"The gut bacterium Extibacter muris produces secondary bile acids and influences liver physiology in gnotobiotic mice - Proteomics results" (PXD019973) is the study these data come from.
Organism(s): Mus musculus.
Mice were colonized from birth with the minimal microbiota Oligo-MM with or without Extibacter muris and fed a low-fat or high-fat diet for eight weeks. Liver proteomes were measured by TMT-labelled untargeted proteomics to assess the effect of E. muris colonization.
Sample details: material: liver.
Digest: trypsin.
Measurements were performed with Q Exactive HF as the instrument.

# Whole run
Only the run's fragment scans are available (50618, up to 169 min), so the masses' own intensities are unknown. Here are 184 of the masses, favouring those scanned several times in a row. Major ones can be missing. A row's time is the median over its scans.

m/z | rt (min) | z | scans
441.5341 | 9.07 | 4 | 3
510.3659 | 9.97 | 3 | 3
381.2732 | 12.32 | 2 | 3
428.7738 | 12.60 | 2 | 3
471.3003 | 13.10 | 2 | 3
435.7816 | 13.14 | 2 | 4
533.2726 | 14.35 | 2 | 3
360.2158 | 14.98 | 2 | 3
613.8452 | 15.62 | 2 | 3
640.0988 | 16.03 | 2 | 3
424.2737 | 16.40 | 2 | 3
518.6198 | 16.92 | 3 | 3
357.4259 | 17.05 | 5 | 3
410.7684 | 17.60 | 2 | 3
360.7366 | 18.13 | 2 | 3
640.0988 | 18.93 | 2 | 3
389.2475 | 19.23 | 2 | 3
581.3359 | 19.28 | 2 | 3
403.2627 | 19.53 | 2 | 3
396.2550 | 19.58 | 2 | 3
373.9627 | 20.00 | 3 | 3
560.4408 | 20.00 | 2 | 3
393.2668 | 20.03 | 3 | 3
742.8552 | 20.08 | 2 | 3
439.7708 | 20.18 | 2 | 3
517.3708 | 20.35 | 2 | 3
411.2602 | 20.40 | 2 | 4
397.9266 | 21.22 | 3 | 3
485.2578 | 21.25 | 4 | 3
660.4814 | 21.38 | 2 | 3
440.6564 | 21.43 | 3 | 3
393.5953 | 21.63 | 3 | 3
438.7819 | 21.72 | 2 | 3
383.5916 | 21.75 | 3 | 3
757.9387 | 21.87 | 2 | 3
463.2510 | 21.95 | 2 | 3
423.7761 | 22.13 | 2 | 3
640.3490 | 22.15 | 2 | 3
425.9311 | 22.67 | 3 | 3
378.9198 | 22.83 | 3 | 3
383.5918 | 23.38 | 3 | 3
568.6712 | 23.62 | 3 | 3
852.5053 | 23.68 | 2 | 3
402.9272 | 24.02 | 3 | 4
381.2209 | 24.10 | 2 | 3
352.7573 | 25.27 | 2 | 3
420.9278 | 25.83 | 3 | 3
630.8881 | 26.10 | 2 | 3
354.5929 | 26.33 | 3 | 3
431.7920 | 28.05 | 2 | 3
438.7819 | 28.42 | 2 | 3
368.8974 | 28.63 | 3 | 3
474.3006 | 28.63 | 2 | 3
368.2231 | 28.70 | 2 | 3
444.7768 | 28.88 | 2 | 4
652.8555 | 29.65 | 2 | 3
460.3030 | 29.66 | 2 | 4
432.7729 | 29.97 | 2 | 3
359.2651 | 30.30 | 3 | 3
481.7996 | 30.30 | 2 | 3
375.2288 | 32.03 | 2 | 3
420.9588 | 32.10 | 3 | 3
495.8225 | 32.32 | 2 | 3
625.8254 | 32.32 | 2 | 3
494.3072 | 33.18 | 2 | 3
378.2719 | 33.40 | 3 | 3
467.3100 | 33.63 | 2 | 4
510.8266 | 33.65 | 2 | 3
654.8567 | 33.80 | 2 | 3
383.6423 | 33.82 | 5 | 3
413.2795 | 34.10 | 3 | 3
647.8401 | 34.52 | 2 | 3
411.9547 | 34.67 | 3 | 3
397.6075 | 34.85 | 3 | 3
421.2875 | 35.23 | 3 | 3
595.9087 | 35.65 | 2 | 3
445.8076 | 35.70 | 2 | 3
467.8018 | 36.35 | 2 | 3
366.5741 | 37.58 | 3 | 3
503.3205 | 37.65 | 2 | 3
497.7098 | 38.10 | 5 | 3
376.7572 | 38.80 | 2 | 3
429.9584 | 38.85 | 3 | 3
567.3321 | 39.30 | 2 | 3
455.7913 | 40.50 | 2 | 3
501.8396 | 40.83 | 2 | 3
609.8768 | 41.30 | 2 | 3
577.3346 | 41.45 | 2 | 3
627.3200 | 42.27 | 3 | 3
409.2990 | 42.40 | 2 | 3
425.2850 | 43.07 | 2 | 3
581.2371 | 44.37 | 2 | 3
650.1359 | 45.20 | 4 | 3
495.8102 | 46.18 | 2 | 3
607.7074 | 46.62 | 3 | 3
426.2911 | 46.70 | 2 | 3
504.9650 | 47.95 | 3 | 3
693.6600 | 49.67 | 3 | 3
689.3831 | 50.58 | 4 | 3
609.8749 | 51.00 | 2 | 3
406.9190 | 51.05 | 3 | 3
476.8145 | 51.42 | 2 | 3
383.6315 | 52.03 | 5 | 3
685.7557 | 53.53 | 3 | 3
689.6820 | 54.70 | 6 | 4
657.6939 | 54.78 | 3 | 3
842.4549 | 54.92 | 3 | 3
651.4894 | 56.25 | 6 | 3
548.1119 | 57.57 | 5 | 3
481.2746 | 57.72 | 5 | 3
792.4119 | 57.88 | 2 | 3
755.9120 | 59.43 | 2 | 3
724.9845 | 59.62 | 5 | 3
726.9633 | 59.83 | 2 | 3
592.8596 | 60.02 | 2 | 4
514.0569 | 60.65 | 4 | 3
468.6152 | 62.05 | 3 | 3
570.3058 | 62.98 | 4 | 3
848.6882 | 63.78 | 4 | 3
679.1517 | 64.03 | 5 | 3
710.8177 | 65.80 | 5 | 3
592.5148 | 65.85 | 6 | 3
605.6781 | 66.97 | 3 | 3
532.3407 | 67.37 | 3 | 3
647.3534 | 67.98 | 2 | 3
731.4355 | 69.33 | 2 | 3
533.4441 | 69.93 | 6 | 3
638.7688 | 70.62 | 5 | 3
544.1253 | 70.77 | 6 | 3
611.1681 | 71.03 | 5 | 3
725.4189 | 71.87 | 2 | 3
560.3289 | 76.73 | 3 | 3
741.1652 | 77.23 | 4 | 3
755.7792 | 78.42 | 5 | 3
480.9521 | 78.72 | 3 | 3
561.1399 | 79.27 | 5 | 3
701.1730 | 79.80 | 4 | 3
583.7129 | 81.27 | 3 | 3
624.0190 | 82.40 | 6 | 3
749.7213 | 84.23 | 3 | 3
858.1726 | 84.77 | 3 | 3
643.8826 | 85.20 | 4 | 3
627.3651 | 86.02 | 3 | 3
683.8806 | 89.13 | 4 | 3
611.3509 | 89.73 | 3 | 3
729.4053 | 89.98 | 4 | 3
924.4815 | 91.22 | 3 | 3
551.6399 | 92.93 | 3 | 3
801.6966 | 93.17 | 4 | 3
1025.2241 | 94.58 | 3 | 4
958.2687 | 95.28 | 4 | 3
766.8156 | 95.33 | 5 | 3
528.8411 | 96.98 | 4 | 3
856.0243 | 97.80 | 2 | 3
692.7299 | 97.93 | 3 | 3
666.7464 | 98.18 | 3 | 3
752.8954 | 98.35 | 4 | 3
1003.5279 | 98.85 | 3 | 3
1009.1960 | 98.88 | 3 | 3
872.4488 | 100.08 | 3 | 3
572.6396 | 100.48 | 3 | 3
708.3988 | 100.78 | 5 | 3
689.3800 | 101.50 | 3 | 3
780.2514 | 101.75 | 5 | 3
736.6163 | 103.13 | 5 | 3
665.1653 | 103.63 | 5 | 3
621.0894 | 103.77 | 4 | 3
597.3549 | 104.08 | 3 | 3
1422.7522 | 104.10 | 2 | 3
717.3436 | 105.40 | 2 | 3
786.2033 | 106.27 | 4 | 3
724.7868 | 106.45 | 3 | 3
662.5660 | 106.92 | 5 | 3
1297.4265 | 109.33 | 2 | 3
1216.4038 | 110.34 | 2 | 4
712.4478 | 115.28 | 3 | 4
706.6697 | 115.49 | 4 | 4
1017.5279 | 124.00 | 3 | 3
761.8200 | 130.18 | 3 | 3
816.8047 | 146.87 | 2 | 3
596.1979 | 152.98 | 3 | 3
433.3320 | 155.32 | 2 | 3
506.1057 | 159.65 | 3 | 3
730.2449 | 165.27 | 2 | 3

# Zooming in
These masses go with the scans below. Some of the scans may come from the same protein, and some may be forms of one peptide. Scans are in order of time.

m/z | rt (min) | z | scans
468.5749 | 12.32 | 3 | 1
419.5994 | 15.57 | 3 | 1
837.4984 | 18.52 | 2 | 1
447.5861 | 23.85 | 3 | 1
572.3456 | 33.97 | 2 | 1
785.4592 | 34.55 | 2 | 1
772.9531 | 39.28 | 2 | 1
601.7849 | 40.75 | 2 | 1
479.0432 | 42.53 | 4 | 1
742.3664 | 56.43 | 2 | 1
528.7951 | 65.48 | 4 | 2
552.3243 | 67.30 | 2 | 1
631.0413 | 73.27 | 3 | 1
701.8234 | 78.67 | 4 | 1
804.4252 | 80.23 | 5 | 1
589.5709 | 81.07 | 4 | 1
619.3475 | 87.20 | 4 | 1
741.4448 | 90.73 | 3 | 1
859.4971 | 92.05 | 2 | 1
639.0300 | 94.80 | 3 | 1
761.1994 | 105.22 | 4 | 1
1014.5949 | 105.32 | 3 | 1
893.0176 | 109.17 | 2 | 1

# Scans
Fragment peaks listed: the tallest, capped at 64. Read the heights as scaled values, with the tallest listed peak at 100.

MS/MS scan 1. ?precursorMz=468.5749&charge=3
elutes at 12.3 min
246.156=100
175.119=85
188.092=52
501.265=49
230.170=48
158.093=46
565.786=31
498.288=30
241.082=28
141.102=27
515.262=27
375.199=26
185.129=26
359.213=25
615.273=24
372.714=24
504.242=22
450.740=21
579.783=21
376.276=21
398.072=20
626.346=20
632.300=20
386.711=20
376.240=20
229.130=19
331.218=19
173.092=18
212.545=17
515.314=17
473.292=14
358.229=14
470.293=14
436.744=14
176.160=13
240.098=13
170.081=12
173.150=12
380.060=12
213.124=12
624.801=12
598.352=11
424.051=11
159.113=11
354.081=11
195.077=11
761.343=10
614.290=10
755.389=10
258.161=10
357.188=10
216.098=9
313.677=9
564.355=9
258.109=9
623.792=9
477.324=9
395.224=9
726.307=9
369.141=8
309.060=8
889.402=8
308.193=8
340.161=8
Ion assignments:
- 246.156: y2
- 175.119: y1
- 230.170: cleaved tag
- 158.093: y1-NH3
- 498.288: b2-NH3
- 515.262: b6(2+)
- 375.199: y3
- 359.213: b1
- 615.273: y5-NH3
- 504.242: y4
- 450.740: b5(2+)
- 579.783: b7(2+)
- 626.346: b3-NH3
- 632.300: y5
- 386.711: b4(2+)
- 229.130: y2-NH3
- 331.218: a1
- 515.314: b2
- 240.098: int QE-H2O
- 761.343: y6
- 614.290: y5-H2O
- 755.389: b4-NH3
- 258.161: b2(2+)
- 357.188: y3-H2O
- 313.677: b3-NH3(2+)
- 258.109: int QE
- 889.402: y7
Candidate peptides: {"[TMT6plex]-ERQEQEEAR": "99%"}

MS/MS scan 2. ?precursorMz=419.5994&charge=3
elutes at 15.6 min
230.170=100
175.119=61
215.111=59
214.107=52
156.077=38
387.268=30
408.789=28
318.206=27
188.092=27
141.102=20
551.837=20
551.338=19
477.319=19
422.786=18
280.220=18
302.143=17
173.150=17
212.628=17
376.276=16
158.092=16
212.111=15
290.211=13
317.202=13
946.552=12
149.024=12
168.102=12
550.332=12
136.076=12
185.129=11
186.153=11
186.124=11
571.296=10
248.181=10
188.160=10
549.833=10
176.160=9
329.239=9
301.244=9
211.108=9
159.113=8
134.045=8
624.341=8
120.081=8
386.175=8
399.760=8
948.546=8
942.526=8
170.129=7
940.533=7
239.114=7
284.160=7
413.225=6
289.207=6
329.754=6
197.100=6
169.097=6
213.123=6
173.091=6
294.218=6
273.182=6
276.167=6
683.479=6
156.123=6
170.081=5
Ion assignments:
- 230.170: cleaved tag
- 175.119: y1
- 387.268: b3(2+)
- 422.786: b4(2+)
- 158.092: y1-NH3
- 571.296: y5
- 413.225: y3
- 294.218: b1(2+)
- 276.167: y2
Candidate peptides: {"[TMT6plex]-K[TMT6plex]VSAHTR": "99%"}

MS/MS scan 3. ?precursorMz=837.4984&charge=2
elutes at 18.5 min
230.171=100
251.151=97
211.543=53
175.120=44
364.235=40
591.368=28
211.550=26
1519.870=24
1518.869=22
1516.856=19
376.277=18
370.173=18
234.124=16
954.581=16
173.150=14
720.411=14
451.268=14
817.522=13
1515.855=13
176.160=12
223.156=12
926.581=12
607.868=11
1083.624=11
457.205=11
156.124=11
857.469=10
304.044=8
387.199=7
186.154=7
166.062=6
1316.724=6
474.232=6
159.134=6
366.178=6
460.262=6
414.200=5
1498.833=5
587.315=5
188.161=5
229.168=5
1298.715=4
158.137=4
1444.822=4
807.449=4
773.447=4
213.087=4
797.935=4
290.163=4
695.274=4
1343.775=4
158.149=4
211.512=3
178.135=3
Ion assignments:
- 230.171: cleaved tag
- 591.368: y3
- 376.277: y1
- 954.581: b4
- 720.411: y4
- 817.522: b3
- 926.581: a4
- 607.868: y6(2+)
- 1083.624: b5
- 857.469: y5
- 460.262: b2
- 1298.715: b7
- 1343.775: y7
Candidate peptides: {"[TMT6plex]-TEK[TMT6plex]HESQK[TMT6plex]": "90%"}

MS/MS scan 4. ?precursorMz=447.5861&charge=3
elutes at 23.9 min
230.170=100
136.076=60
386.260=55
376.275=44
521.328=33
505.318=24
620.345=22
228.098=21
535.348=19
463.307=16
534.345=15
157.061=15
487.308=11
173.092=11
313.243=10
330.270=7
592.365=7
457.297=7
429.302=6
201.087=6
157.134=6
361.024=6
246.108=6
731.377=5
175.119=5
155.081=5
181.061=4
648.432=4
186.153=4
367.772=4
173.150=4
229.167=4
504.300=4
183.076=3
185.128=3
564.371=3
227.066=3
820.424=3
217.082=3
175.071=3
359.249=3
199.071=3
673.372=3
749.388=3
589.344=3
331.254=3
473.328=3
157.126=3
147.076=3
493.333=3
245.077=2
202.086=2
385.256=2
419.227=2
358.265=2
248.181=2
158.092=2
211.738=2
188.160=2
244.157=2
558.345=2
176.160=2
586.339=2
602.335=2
Ion assignments:
- 230.170: cleaved tag
- 136.076: Y immonium
- 376.275: y1
- 521.328: b2
- 505.318: y2
- 620.345: y3
- 487.308: y2-H2O
- 592.365: b3
- 731.377: y4-H2O
- 504.300: b2-NH3
- 564.371: a3
- 820.424: y5
- 359.249: y1-NH3
- 673.372: int K[TMT6plex]AED
- 749.388: y4
- 589.344: y6(2+)
- 493.333: a2
- 358.265: y1-H2O
- 244.157: y2-H2O(2+)
- 558.345: int K[TMT6plex]AE
- 602.335: y3-H2O
Candidate peptides: {"YK[TMT6plex]AEDEK[TMT6plex]": "99%"}

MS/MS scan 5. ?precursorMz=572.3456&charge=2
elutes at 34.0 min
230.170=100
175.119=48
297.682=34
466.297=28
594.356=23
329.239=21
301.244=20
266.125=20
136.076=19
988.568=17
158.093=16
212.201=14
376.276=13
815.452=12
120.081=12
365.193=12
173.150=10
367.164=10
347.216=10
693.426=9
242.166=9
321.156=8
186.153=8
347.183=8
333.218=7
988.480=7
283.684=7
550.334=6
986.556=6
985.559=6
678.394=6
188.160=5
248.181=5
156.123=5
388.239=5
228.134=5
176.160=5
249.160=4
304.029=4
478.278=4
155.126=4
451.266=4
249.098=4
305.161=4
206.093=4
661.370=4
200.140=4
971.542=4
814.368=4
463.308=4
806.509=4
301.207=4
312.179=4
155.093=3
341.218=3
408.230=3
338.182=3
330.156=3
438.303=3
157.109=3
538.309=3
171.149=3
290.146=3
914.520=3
Ion assignments:
- 230.170: cleaved tag
- 175.119: y1
- 466.297: b2
- 594.356: b3
- 329.239: b1
- 301.244: a1
- 136.076: Y immonium
- 158.093: y1-NH3
- 815.452: y6
- 365.193: int HQV
- 347.216: b4(2+)
- 693.426: b4
- 321.156: y2-NH3
- 550.334: y4
- 678.394: y5
- 478.278: int HQVL
- 451.266: y3
- 661.370: y5-NH3
- 806.509: b5
- 341.218: int QVL
- 408.230: y6(2+)
- 338.182: y2
- 438.303: a2
- 157.109: y1-H2O
Candidate peptides: {"[TMT6plex]-VHQVLYR": "99%"}

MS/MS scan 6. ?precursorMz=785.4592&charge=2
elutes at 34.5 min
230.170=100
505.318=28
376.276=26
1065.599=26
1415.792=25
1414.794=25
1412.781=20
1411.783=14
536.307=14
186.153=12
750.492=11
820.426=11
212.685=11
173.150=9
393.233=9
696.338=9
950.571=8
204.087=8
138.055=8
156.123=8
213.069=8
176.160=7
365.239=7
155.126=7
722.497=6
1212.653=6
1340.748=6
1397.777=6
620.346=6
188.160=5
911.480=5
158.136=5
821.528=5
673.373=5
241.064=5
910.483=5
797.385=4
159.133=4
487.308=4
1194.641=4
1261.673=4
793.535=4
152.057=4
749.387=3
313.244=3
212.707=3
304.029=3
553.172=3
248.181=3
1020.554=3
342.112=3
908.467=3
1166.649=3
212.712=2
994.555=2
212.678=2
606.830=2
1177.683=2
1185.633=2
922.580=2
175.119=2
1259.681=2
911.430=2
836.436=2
Compared with scan 4, this peptide measures about 229.17 Da heavier. Shared peaks include that scan's y1, y2, y3, y4 and y5. Moved by the same mass: scan 4's b2 to 750.492, b3 to 821.528.
Ion assignments:
- 230.170: cleaved tag
- 505.318: y2
- 376.276: y1
- 1065.599: b5
- 750.492: b2
- 820.426: y5
- 393.233: b1
- 950.571: b4
- 365.239: a1
- 722.497: a2
- 620.346: y3
- 821.528: b3
- 673.373: int K[TMT6plex]AED
- 487.308: y2-H2O
- 1194.641: b6
- 793.535: a3
- 749.387: y4
- 1166.649: a6
- 1177.683: y6
- 922.580: a4
Candidate peptides: {"[TMT6plex]-YK[TMT6plex]AEDEK[TMT6plex]": "99%"}

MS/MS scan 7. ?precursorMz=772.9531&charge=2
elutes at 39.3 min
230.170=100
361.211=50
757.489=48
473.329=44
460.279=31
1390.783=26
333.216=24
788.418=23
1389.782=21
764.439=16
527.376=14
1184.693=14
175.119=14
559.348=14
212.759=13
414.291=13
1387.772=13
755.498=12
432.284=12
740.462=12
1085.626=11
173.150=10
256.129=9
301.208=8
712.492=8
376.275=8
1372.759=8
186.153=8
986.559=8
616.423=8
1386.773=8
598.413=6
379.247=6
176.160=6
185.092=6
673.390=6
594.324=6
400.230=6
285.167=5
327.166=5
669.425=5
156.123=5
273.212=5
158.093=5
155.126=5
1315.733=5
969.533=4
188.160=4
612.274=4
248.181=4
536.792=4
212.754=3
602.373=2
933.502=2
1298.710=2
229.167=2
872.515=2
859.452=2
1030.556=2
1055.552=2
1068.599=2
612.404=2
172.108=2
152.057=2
Ion assignments:
- 230.170: cleaved tag
- 361.211: b1
- 757.489: y5
- 473.329: y2
- 460.279: b2
- 333.216: a1
- 788.418: b5
- 764.439: parent-NH3(2+)
- 1184.693: y9
- 559.348: b3
- 432.284: a2
- 740.462: y5-NH3
- 1085.626: y8
- 376.275: y1
- 986.559: y7
- 379.247: y5(2+)
- 673.390: b4
- 285.167: int AGR
- 669.425: y4-NH3
- 969.533: y7-NH3
- 536.792: b8(2+)
- 872.515: y6
- 859.452: b6
- 1055.552: b8-NH3
- 1068.599: y8-NH3
- 612.404: y3-NH3
Candidate peptides: {"[TMT6plex]-MVVNDAGRPK[TMT6plex]": "99%"}

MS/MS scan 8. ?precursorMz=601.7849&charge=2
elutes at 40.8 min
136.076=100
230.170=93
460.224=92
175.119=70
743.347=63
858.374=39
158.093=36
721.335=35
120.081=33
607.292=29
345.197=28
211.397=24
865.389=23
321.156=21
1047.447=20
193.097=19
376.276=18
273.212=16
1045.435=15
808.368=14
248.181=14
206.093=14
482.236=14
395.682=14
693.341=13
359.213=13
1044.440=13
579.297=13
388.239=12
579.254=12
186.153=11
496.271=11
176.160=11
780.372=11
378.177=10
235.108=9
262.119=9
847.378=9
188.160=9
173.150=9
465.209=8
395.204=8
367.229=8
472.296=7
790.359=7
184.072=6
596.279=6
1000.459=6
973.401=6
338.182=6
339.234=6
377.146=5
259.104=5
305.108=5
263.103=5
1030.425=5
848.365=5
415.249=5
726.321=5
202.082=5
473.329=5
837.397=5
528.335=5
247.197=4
Ion assignments:
- 136.076: Y immonium
- 230.170: cleaved tag
- 460.224: b2
- 175.119: y1
- 743.347: y6
- 858.374: y7
- 158.093: y1-NH3
- 721.335: b4
- 120.081: F immonium
- 607.292: b3
- 345.197: b1
- 865.389: b6
- 321.156: y2-NH3
- 808.368: b5
- 482.236: y4
- 693.341: a4
- 579.297: a3
- 579.254: y5-NH3
- 780.372: a5
- 378.177: y3-NH3
- 235.108: int DF-CO
- 262.119: int FN
- 847.378: b6-H2O
- 465.209: y4-NH3
- 395.204: y3
- 790.359: b5-H2O
- 184.072: int NS-H2O
- 596.279: y5
- 338.182: y2
- 377.146: int DFN
- 259.104: int NSG
- 263.103: int DF
- 848.365: b6-NH3
- 726.321: y6-NH3
- 202.082: int NS
- 837.397: a6
Candidate peptides: {"[TMT6plex]-DDFNSGYR": "99%"}

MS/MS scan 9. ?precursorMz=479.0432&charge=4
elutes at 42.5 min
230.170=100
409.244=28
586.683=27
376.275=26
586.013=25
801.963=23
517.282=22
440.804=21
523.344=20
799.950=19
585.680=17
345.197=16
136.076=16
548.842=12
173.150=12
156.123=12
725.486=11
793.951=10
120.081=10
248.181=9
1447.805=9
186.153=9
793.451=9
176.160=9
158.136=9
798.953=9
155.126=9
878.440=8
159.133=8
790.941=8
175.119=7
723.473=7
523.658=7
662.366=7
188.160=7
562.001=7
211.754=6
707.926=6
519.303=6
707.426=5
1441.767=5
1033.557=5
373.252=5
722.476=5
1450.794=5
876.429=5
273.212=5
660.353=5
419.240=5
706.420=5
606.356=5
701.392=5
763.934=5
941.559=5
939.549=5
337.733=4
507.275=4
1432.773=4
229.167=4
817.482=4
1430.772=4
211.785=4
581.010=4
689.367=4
Ion assignments:
- 230.170: cleaved tag
- 409.244: b3(2+)
- 376.275: y1
- 517.282: b5(2+)
- 440.804: y3(2+)
- 523.344: y2
- 345.197: b1
- 548.842: y5(2+)
- 120.081: F immonium
- 523.658: y7(3+)
- 1033.557: b5
- 606.356: y6(2+)
- 817.482: b3
- 689.367: int K[TMT6plex]DTD
Candidate peptides: {"[TMT6plex]-DK[TMT6plex]DTDK[TMT6plex]FK[TMT6plex]": "99%"}

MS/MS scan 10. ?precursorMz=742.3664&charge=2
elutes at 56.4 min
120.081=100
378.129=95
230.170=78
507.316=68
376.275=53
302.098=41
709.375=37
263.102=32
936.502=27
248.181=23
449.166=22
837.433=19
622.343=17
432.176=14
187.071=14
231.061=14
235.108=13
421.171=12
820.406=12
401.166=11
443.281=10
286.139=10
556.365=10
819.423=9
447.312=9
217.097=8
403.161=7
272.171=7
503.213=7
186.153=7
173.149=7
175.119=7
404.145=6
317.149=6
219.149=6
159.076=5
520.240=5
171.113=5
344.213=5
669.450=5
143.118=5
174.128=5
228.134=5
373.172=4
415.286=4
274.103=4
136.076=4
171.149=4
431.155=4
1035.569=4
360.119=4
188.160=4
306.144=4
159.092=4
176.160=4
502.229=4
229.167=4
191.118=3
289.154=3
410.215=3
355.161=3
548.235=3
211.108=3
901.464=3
Ion assignments:
- 120.081: F immonium
- 378.129: b3
- 230.170: cleaved tag
- 507.316: y2
- 376.275: y1
- 302.098: int DDA
- 709.375: y4
- 263.102: b2
- 936.502: y6
- 449.166: b4
- 837.433: y5
- 622.343: y3
- 187.071: int DA
- 231.061: int DD
- 235.108: a2
- 421.171: a4
- 820.406: y5-NH3
- 401.166: int DDAV
- 286.139: int DAV
- 819.423: y5-H2O
- 159.076: int DA-CO
- 520.240: a5
- 171.113: int AV
- 143.118: int AV-CO
- 228.134: int VQ
- 431.155: b4-H2O
- 1035.569: y7
- 360.119: b3-H2O
- 410.215: y5-H2O(2+)
- 548.235: b5
Candidate peptides: {"FDDAVVQSDMK[TMT6plex]": "99%"}

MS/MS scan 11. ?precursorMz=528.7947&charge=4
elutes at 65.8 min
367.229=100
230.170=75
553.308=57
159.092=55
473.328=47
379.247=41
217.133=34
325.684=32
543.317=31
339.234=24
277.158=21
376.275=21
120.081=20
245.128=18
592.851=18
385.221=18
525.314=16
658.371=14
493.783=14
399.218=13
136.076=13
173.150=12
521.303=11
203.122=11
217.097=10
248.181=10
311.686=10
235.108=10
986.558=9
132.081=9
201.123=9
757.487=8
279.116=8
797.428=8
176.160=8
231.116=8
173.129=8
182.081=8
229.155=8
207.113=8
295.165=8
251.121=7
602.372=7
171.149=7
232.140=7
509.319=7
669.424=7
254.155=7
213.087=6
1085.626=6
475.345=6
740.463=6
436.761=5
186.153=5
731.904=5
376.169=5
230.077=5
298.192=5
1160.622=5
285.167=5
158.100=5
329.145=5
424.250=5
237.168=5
Against scan 7, this peptide measures about 567.26 Da heavier. The peaks in common include that scan's y1, y2, y5, y5(2+), y7 and y8.
Ion assignments:
- 367.229: b1
- 230.170: cleaved tag
- 553.308: b2
- 159.092: W immonium
- 473.328: y2
- 379.247: y5(2+)
- 217.133: int PF-CO
- 325.684: b3(2+)
- 543.317: y8(2+)
- 339.234: a1
- 277.158: b2(2+)
- 376.275: y1
- 120.081: F immonium
- 245.128: int PF
- 592.851: y9(2+)
- 525.314: a2
- 658.371: y10(2+)
- 493.783: y7(2+)
- 399.218: b4(2+)
- 203.122: int MV-CO
- 986.558: y7
- 757.487: y5
- 279.116: int FM
- 797.428: b4
- 231.116: int MV
- 251.121: int FM-CO
- 669.424: y4-NH3
- 1085.626: y8
- 740.463: y5-NH3
- 436.761: y6(2+)
- 731.904: y11(2+)
- 376.169: int PFM
- 230.077: int ND
- 285.167: int AGR
- 329.145: int VND
- 237.168: y2(2+)
Candidate peptides: {"[TMT6plex]-HWPFMVVNDAGRPK[TMT6plex]": "99%"}

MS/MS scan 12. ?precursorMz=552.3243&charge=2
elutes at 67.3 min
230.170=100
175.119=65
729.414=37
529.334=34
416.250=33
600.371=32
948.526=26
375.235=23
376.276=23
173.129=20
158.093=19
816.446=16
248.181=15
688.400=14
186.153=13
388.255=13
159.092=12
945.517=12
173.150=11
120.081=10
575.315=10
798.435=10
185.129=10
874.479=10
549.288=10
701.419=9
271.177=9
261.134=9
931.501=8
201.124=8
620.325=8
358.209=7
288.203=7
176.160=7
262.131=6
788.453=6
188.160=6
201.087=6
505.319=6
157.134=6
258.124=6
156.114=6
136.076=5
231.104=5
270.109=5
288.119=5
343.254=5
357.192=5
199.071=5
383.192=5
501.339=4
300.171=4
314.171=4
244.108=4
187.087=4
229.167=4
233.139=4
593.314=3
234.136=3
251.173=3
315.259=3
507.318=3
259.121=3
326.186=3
Ion assignments:
- 230.170: cleaved tag
- 175.119: y1
- 729.414: b4
- 529.334: b2
- 416.250: b1
- 600.371: b3
- 375.235: y3
- 173.129: int SI-CO
- 158.093: y1-NH3
- 816.446: b5
- 688.400: y6
- 388.255: a1
- 159.092: W immonium
- 575.315: y5
- 798.435: b5-H2O
- 185.129: int LA
- 701.419: a4
- 271.177: y2-NH3
- 201.124: int SI
- 358.209: y3-NH3
- 288.203: y2
- 788.453: a5
- 201.087: int AE
- 157.134: int LA-CO
- 270.109: int AES-H2O
- 288.119: int AES
- 501.339: a2
- 314.171: int LAE
Candidate peptides: {"[TMT6plex]-WLAESIR": "99%"}

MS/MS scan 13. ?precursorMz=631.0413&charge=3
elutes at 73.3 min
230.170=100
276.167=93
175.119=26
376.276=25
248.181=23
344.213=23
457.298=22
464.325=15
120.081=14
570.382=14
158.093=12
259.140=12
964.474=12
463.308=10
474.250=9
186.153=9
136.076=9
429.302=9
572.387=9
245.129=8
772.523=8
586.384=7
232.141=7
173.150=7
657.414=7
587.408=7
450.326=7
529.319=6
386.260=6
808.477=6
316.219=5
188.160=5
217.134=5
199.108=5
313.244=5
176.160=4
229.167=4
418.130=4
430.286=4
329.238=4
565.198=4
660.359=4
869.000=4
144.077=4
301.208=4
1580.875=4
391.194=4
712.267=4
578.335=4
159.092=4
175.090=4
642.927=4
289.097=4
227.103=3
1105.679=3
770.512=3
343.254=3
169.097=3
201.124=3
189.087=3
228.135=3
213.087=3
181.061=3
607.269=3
Ion assignments:
- 230.170: cleaved tag
- 276.167: y2
- 175.119: y1
- 344.213: b1
- 457.298: b2
- 464.325: b4(2+)
- 120.081: F immonium
- 570.382: b3
- 158.093: y1-NH3
- 259.140: y2-NH3
- 964.474: y8
- 429.302: a2
- 245.129: int PF
- 586.384: b6(2+)
- 808.477: b10(2+)
- 316.219: a1
- 217.134: int PF-CO
- 391.194: y3
- 642.927: b7(2+)
- 201.124: int LS
- 607.269: y5
Candidate peptides: {"[TMT6plex]-NLIK[TMT6plex]PFLSEDTR": "99%"}

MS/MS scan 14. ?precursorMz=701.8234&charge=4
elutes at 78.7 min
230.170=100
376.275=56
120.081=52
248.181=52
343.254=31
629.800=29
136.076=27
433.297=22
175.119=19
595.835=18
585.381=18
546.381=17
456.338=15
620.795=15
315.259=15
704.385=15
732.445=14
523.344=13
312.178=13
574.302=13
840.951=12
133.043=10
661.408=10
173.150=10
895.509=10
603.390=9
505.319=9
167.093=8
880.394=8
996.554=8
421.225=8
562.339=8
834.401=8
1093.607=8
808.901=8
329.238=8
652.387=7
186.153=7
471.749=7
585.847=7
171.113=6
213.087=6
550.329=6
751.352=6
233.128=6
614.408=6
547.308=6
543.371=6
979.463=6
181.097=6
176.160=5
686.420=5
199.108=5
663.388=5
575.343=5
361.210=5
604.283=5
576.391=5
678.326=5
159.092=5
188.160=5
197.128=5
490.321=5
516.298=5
Ion assignments:
- 230.170: cleaved tag
- 120.081: F immonium
- 629.800: b9(2+)
- 136.076: Y immonium
- 175.119: y1
- 620.795: b9-H2O(2+)
- 704.385: b4
- 312.178: y2
- 133.043: C(cam) immonium
- 880.394: y6
- 421.225: b5(2+)
- 471.749: b6(2+)
- 751.352: y5
- 979.463: y7
- 575.343: b3
- 361.210: b1
- 604.283: y4
- 678.326: b10(2+)
Candidate peptides: {"[TMT6plex]-MITEHTSNDPYC[Carbamidomethyl]FVEFYEHR": "99%"}

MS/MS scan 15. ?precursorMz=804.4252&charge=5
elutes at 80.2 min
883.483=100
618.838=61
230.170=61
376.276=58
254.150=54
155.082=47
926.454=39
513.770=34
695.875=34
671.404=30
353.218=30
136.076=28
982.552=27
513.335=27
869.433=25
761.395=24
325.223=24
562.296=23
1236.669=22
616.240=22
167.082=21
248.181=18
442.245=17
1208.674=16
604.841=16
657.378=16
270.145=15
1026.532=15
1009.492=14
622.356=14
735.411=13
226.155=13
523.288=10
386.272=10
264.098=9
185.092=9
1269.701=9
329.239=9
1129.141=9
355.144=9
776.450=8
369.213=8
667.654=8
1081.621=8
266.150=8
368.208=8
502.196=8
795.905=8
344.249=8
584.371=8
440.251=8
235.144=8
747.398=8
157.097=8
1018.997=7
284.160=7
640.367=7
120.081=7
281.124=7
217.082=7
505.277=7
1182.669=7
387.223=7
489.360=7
Ion assignments:
- 883.483: y6
- 618.838: b8(2+)
- 230.170: cleaved tag
- 376.276: y1
- 254.150: int VPG
- 155.082: int PG
- 926.454: b14(2+)
- 513.770: b6(2+)
- 695.875: b10(2+)
- 671.404: y4
- 353.218: int VPGV
- 136.076: Y immonium
- 982.552: y7
- 513.335: y2
- 869.433: b13(2+)
- 761.395: b11(2+)
- 562.296: b7(2+)
- 1236.669: b8
- 616.240: int PGMSEN
- 167.082: int PS-H2O
- 442.245: y6(2+)
- 1208.674: a8
- 1026.532: b6
- 735.411: b4
- 386.272: b1
- 185.092: int PS
- 1269.701: y10
- 1081.621: y8
- 266.150: int PSV-H2O
- 368.208: b4(2+)
- 502.196: int PGMSE
- 795.905: b12-H2O(2+)
- 584.371: y3
- 440.251: int PGVVS
- 157.097: int GV
- 284.160: int PSV
- 217.082: int SE
- 1182.669: y9
- 387.223: int VVST
Candidate peptides: {"[TMT6plex]-RPHDYQPLPGMSENPSVYVPGVVSTVVPDSAHK[TMT6plex]": "99%"}

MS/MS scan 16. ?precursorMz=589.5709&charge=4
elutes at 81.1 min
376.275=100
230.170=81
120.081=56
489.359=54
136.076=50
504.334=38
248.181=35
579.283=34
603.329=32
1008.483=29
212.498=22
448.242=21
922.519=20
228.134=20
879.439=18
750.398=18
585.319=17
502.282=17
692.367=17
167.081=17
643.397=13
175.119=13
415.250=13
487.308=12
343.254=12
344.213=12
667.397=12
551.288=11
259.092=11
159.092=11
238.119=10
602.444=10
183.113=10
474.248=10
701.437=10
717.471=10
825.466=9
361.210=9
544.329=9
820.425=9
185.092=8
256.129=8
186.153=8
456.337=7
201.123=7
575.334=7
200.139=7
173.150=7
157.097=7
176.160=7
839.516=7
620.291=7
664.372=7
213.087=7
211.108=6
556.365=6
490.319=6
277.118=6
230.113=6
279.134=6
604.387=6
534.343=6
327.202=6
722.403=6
Ion assignments:
- 376.275: y1
- 230.170: cleaved tag
- 120.081: F immonium
- 136.076: Y immonium
- 504.334: y2
- 603.329: b4
- 1008.483: b7
- 922.519: y6
- 228.134: int VQ
- 879.439: b6
- 750.398: b5
- 585.319: parent-NH3(4+)
- 502.282: b3
- 167.081: int PS-H2O
- 415.250: b2
- 487.308: y2-NH3
- 344.213: b1
- 667.397: y3
- 259.092: int EE
- 238.119: int PSA-H2O
- 825.466: y5
- 361.210: y4-NH3(2+)
- 185.092: int PS
- 256.129: int PSA
- 575.334: a4
- 200.139: int VQ-CO
- 157.097: int PS-CO
- 277.118: int FE
- 327.202: int VVQ
- 722.403: a5
Candidate peptides: {"[TMT6plex]-NASTFEEVVQVPSAYQK[TMT6plex]": "99%"}

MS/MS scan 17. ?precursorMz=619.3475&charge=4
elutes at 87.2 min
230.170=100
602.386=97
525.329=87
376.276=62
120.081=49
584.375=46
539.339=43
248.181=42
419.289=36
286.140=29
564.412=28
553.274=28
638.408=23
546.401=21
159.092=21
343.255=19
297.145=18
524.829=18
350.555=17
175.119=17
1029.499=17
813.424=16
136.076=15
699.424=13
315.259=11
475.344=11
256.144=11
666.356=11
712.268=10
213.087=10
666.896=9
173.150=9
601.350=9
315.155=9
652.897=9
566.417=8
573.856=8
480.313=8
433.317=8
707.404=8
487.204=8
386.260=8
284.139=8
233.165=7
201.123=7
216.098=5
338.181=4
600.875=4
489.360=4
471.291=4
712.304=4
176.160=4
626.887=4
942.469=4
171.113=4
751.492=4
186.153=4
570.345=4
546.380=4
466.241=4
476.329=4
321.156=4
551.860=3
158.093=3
Ion assignments:
- 230.170: cleaved tag
- 525.329: b5(2+)
- 120.081: F immonium
- 419.289: b3(2+)
- 553.274: y4
- 159.092: W immonium
- 343.255: b1
- 350.555: b5(3+)
- 175.119: y1
- 1029.499: y8
- 813.424: y6
- 136.076: Y immonium
- 315.259: a1
- 666.356: y5
- 666.896: b7(2+)
- 573.856: b6(2+)
- 480.313: b2
- 707.404: int HK[TMT6plex]PD
- 338.181: y2
- 942.469: y7
- 570.345: int K[TMT6plex]PD
- 466.241: y3
- 321.156: y2-NH3
- 158.093: y1-NH3
Candidate peptides: {"[TMT6plex]-IHK[TMT6plex]PDPWLSEFLSQYR": "99%"}

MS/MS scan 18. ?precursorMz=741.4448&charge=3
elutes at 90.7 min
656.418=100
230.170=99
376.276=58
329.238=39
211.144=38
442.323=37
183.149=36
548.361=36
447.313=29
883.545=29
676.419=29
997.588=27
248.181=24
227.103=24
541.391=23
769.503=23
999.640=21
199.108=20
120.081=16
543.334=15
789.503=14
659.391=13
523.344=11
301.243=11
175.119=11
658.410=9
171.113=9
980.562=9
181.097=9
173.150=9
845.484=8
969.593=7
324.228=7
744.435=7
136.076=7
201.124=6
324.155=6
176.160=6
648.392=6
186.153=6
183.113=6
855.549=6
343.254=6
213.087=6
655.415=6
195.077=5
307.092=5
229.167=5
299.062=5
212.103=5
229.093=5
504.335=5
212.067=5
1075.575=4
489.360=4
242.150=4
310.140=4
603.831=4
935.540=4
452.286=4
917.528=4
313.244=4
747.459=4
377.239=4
Ion assignments:
- 656.418: b4
- 230.170: cleaved tag
- 376.276: y1
- 329.238: b1
- 211.144: int PL
- 442.323: b2
- 183.149: int PL-CO
- 548.361: y3
- 447.313: y2
- 883.545: b6
- 676.419: y4
- 997.588: b7
- 227.103: int PE
- 541.391: b3
- 769.503: b5
- 999.640: y7
- 199.108: int PE-CO
- 789.503: y5
- 659.391: y4-NH3
- 301.243: a1
- 658.410: y4-H2O
- 980.562: b7-NH3
- 969.593: a7
- 324.228: int PLI
- 324.155: int PEP
- 855.549: a6
- 212.103: int NP
- 229.093: int NN
- 242.150: int IQ
- 452.286: int PLIQ
Candidate peptides: {"[TMT6plex]-VLVDINNPEPLIQTAK[TMT6plex]": "99%"}

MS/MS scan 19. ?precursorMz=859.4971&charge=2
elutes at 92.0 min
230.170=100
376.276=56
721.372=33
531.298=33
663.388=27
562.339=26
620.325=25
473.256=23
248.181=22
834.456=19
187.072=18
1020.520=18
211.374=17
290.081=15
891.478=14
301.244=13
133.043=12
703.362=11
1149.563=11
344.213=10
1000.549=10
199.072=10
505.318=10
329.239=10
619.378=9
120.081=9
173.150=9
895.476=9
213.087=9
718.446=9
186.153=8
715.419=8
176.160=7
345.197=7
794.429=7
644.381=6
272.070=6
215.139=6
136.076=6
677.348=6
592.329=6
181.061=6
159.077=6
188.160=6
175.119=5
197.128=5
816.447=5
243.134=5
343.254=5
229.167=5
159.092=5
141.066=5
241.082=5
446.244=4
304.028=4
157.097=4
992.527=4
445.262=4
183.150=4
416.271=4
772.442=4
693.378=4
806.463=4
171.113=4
Ion assignments:
- 230.170: cleaved tag
- 376.276: y1
- 531.298: b3
- 301.244: a1
- 1000.549: b8
- 329.239: b1
- 619.378: y3
- 718.446: y4
- 715.419: b5
- 644.381: b4
- 816.447: y5-NH3
- 159.092: W immonium
- 416.271: b2
- 772.442: b6
Candidate peptides: {"[TMT6plex]-VSDLAGLDVGWK[TMT6plex]": "99%"}
Probably mixed in: [TMT6plex]-NEFTLGEEC[Carbamidomethyl]ELETMTGEK[TMT6plex], charge 3, m/z 859.08; its peaks: b2 473.256, y2 505.318, y3 562.339, b3 620.325, y4 663.388, b4 721.372, y5 794.429, b5 834.456, b6 891.478, y6 895.476, b7 1020.520, b8 1149.563

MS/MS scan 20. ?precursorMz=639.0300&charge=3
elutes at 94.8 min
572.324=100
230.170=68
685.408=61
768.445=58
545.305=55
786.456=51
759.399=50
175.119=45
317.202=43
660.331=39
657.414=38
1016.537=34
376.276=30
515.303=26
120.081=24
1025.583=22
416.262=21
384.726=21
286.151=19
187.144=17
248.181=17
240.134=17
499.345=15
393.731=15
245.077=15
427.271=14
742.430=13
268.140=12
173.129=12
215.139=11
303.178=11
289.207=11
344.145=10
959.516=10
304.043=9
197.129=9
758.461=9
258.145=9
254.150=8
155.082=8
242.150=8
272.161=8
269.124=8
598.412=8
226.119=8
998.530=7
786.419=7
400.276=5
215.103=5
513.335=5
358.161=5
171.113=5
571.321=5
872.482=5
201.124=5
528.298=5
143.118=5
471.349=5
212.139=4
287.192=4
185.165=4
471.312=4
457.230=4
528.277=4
Ion assignments:
- 572.324: b4
- 230.170: cleaved tag
- 685.408: b5
- 768.445: b6-H2O
- 545.305: y4
- 786.456: b6
- 759.399: y6
- 175.119: y1
- 317.202: b1
- 660.331: y5
- 657.414: a5
- 1016.537: y9
- 515.303: b3
- 1025.583: b9-H2O
- 416.262: y3
- 286.151: y2-NH3
- 187.144: int LT-CO
- 240.134: int LGS-H2O
- 245.077: int DE
- 173.129: int SL-CO
- 215.139: int LT
- 303.178: y2
- 289.207: a1
- 344.145: int VDE
- 959.516: y8
- 197.129: int LT-H2O
- 758.461: a6
- 258.145: int LGS
- 254.150: int TGL-H2O
- 242.150: int IQ
- 272.161: int TGL
- 998.530: y9-H2O
- 215.103: int VD
- 358.161: int DEI
- 171.113: int GL
- 872.482: y7
- 201.124: int SL
- 143.118: int GL-CO
- 457.230: int LVDE
- 528.277: y4-NH3
Candidate peptides: {"[TMT6plex]-SPTGLTLGSLVDEIQR": "99%"}

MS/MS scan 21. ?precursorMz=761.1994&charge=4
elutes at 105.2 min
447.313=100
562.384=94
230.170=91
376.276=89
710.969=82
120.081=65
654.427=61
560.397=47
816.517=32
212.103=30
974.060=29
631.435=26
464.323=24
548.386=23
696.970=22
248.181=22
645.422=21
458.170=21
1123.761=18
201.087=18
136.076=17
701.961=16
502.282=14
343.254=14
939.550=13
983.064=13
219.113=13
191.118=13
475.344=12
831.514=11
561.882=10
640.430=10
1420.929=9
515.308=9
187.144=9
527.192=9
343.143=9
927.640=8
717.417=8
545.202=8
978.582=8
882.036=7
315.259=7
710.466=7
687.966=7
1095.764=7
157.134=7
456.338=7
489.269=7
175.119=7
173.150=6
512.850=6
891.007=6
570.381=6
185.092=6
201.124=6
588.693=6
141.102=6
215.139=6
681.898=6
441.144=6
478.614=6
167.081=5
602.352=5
Ion assignments:
- 447.313: y2
- 562.384: b6(2+)
- 230.170: cleaved tag
- 376.276: y1
- 710.969: b9(2+)
- 120.081: F immonium
- 654.427: b8(2+)
- 560.397: y3
- 816.517: b11(2+)
- 212.103: int PN
- 974.060: b14-H2O(2+)
- 631.435: y4
- 464.323: b4(2+)
- 645.422: b8-H2O(2+)
- 458.170: int PNMD
- 1123.761: b6
- 201.087: int AE
- 701.961: b9-H2O(2+)
- 343.254: b1
- 939.550: b13(2+)
- 983.064: b14(2+)
- 219.113: int FA
- 191.118: int FA-CO
- 831.514: y6
- 1420.929: b9
- 343.143: int PNM
- 927.640: b4
- 545.202: int PNMDS
- 978.582: y7
- 882.036: b12(2+)
- 315.259: a1
- 1095.764: a6
- 456.338: b2
- 512.850: b5(2+)
- 570.381: b3
- 185.092: int PS
- 201.124: int SL
- 167.081: int PS-H2O
Candidate peptides: {"[TMT6plex]-ILNK[TMT6plex]PVPSLPNMDSVFAEAIAK[TMT6plex]": "99%"}

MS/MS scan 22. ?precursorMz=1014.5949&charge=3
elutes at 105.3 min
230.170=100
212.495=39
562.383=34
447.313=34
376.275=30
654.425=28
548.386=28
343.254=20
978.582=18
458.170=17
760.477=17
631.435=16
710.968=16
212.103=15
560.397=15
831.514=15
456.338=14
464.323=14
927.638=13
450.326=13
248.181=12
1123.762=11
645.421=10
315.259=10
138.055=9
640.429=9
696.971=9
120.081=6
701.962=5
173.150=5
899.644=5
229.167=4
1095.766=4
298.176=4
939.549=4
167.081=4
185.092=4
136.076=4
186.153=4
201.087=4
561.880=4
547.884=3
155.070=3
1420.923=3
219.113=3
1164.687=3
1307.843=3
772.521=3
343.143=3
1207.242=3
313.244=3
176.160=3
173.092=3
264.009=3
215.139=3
The same neutral mass as scan 21, at another charge and at about the same time. Shared peaks include that scan's b9(2+), b13(2+), y1, y2, y3, y4, y6 and y7.
Ion assignments:
- 230.170: cleaved tag
- 562.383: b6(2+)
- 447.313: y2
- 376.275: y1
- 654.425: b8(2+)
- 343.254: b1
- 978.582: y7
- 458.170: int PNMD
- 760.477: y5
- 631.435: y4
- 710.968: b9(2+)
- 212.103: int PN
- 560.397: y3
- 831.514: y6
- 456.338: b2
- 464.323: b4(2+)
- 927.638: b4
- 1123.762: b6
- 645.421: b8-H2O(2+)
- 315.259: a1
- 120.081: F immonium
- 701.962: b9-H2O(2+)
- 899.644: a4
- 1095.766: a6
- 298.176: int PSL
- 939.549: b13(2+)
- 167.081: int PS-H2O
- 185.092: int PS
- 201.087: int AE
- 1420.923: b9
- 219.113: int FA
- 1164.687: y9
- 1307.843: b8
- 343.143: int PNM
- 173.092: int AE-CO
Candidate peptides: {"[TMT6plex]-ILNK[TMT6plex]PVPSLPNMDSVFAEAIAK[TMT6plex]": "99%"}

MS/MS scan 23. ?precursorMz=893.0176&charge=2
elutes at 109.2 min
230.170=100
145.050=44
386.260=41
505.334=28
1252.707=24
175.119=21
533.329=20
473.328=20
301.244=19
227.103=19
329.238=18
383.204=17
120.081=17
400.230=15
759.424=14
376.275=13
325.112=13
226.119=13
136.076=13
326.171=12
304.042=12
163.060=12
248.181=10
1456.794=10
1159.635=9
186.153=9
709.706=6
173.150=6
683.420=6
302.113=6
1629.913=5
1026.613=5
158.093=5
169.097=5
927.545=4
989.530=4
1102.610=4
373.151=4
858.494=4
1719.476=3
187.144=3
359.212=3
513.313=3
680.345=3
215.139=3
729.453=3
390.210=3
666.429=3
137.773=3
Ion assignments:
- 230.170: cleaved tag
- 386.260: b2
- 505.334: a3
- 1252.707: y12
- 175.119: y1
- 533.329: b3
- 301.244: a1
- 227.103: int PE
- 329.238: b1
- 383.204: y4-NH3
- 120.081: F immonium
- 400.230: y4
- 759.424: b5
- 226.119: int PGA
- 326.171: int PEV
- 1456.794: y14
- 1159.635: b9
- 683.420: y7
- 1026.613: y10
- 158.093: y1-NH3
- 927.545: y9
- 989.530: b7
- 1102.610: b8
- 858.494: b6
- 513.313: y5
Candidate peptides: {"[TMT6plex]-VGFPEVMLGILPGAR": "99%"}

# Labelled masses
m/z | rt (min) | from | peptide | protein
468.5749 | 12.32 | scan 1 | [TMT6plex]-ERQEQEEAR | Cttn
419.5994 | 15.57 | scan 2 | [TMT6plex]-K[TMT6plex]VSAHTR | Cavin2
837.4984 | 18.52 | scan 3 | [TMT6plex]-TEK[TMT6plex]HESQK[TMT6plex] | Cttn
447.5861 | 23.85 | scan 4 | YK[TMT6plex]AEDEK[TMT6plex] | Hspa8
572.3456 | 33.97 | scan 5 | [TMT6plex]-VHQVLYR | Tst
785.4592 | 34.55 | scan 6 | [TMT6plex]-YK[TMT6plex]AEDEK[TMT6plex] | Hspa8
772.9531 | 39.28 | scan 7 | [TMT6plex]-MVVNDAGRPK[TMT6plex] | Hspa8
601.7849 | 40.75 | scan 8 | [TMT6plex]-DDFNSGYR | Eif4h
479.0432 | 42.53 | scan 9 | [TMT6plex]-DK[TMT6plex]DTDK[TMT6plex]FK[TMT6plex] | Eif4h
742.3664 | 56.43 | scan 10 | FDDAVVQSDMK[TMT6plex] | Hspa8
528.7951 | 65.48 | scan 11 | [TMT6plex]-HWPFMVVNDAGRPK[TMT6plex] | Hspa8
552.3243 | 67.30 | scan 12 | [TMT6plex]-WLAESIR | Tst
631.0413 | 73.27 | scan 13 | [TMT6plex]-NLIK[TMT6plex]PFLSEDTR | Sec14l2
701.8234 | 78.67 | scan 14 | [TMT6plex]-MITEHTSNDPYC[Carbamidomethyl]FVEFYEHR | a variant or close relative of Tial1
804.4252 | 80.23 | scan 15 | [TMT6plex]-RPHDYQPLPGMSENPSVYVPGVVSTVVPDSAHK[TMT6plex] | U2af2
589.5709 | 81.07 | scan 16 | [TMT6plex]-NASTFEEVVQVPSAYQK[TMT6plex] | Cttn
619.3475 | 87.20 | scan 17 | [TMT6plex]-IHK[TMT6plex]PDPWLSEFLSQYR | Ehhadh
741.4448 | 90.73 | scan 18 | [TMT6plex]-VLVDINNPEPLIQTAK[TMT6plex] | Cct5
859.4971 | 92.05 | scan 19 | [TMT6plex]-VSDLAGLDVGWK[TMT6plex] | Ehhadh
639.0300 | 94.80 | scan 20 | [TMT6plex]-SPTGLTLGSLVDEIQR | Ehhadh
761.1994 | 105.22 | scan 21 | [TMT6plex]-ILNK[TMT6plex]PVPSLPNMDSVFAEAIAK[TMT6plex] | Ehhadh
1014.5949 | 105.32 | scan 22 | [TMT6plex]-ILNK[TMT6plex]PVPSLPNMDSVFAEAIAK[TMT6plex] | Ehhadh
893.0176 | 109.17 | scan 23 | [TMT6plex]-VGFPEVMLGILPGAR | Ehhadh

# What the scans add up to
- Scans 1, 3 and 16: 3 peptides of Src substrate cortactin (Cttn, Q60598). These scans cover residues 182-189, 320-336 and 380-388 of its 546 residues.
- Scans 4, 6, 7, 10 and 11: 4 peptides of Heat shock cognate 71 kDa protein (Hspa8, P63017). These scans cover residues 78-102 and 525-531 of its 646 residues.
- Scans 5 and 12: 2 peptides of Thiosulfate sulfurtransferase (Tst, P52196). These scans cover residues 2-8 and 15-21 of its 297 residues.
- Scans 8 and 9: 2 peptides of Eukaryotic translation initiation factor 4H (Eif4h, Q9WUK2). These scans cover residues 75-82 and 152-159 of its 248 residues.
- Scans 17, 19, 20, 21, 22 and 23: 5 peptides of Peroxisomal bifunctional enzyme (Ehhadh, Q9DBM2). These scans cover residues 68-83, 118-132, 196-217, 516-527 and 584-599 of its 718 residues.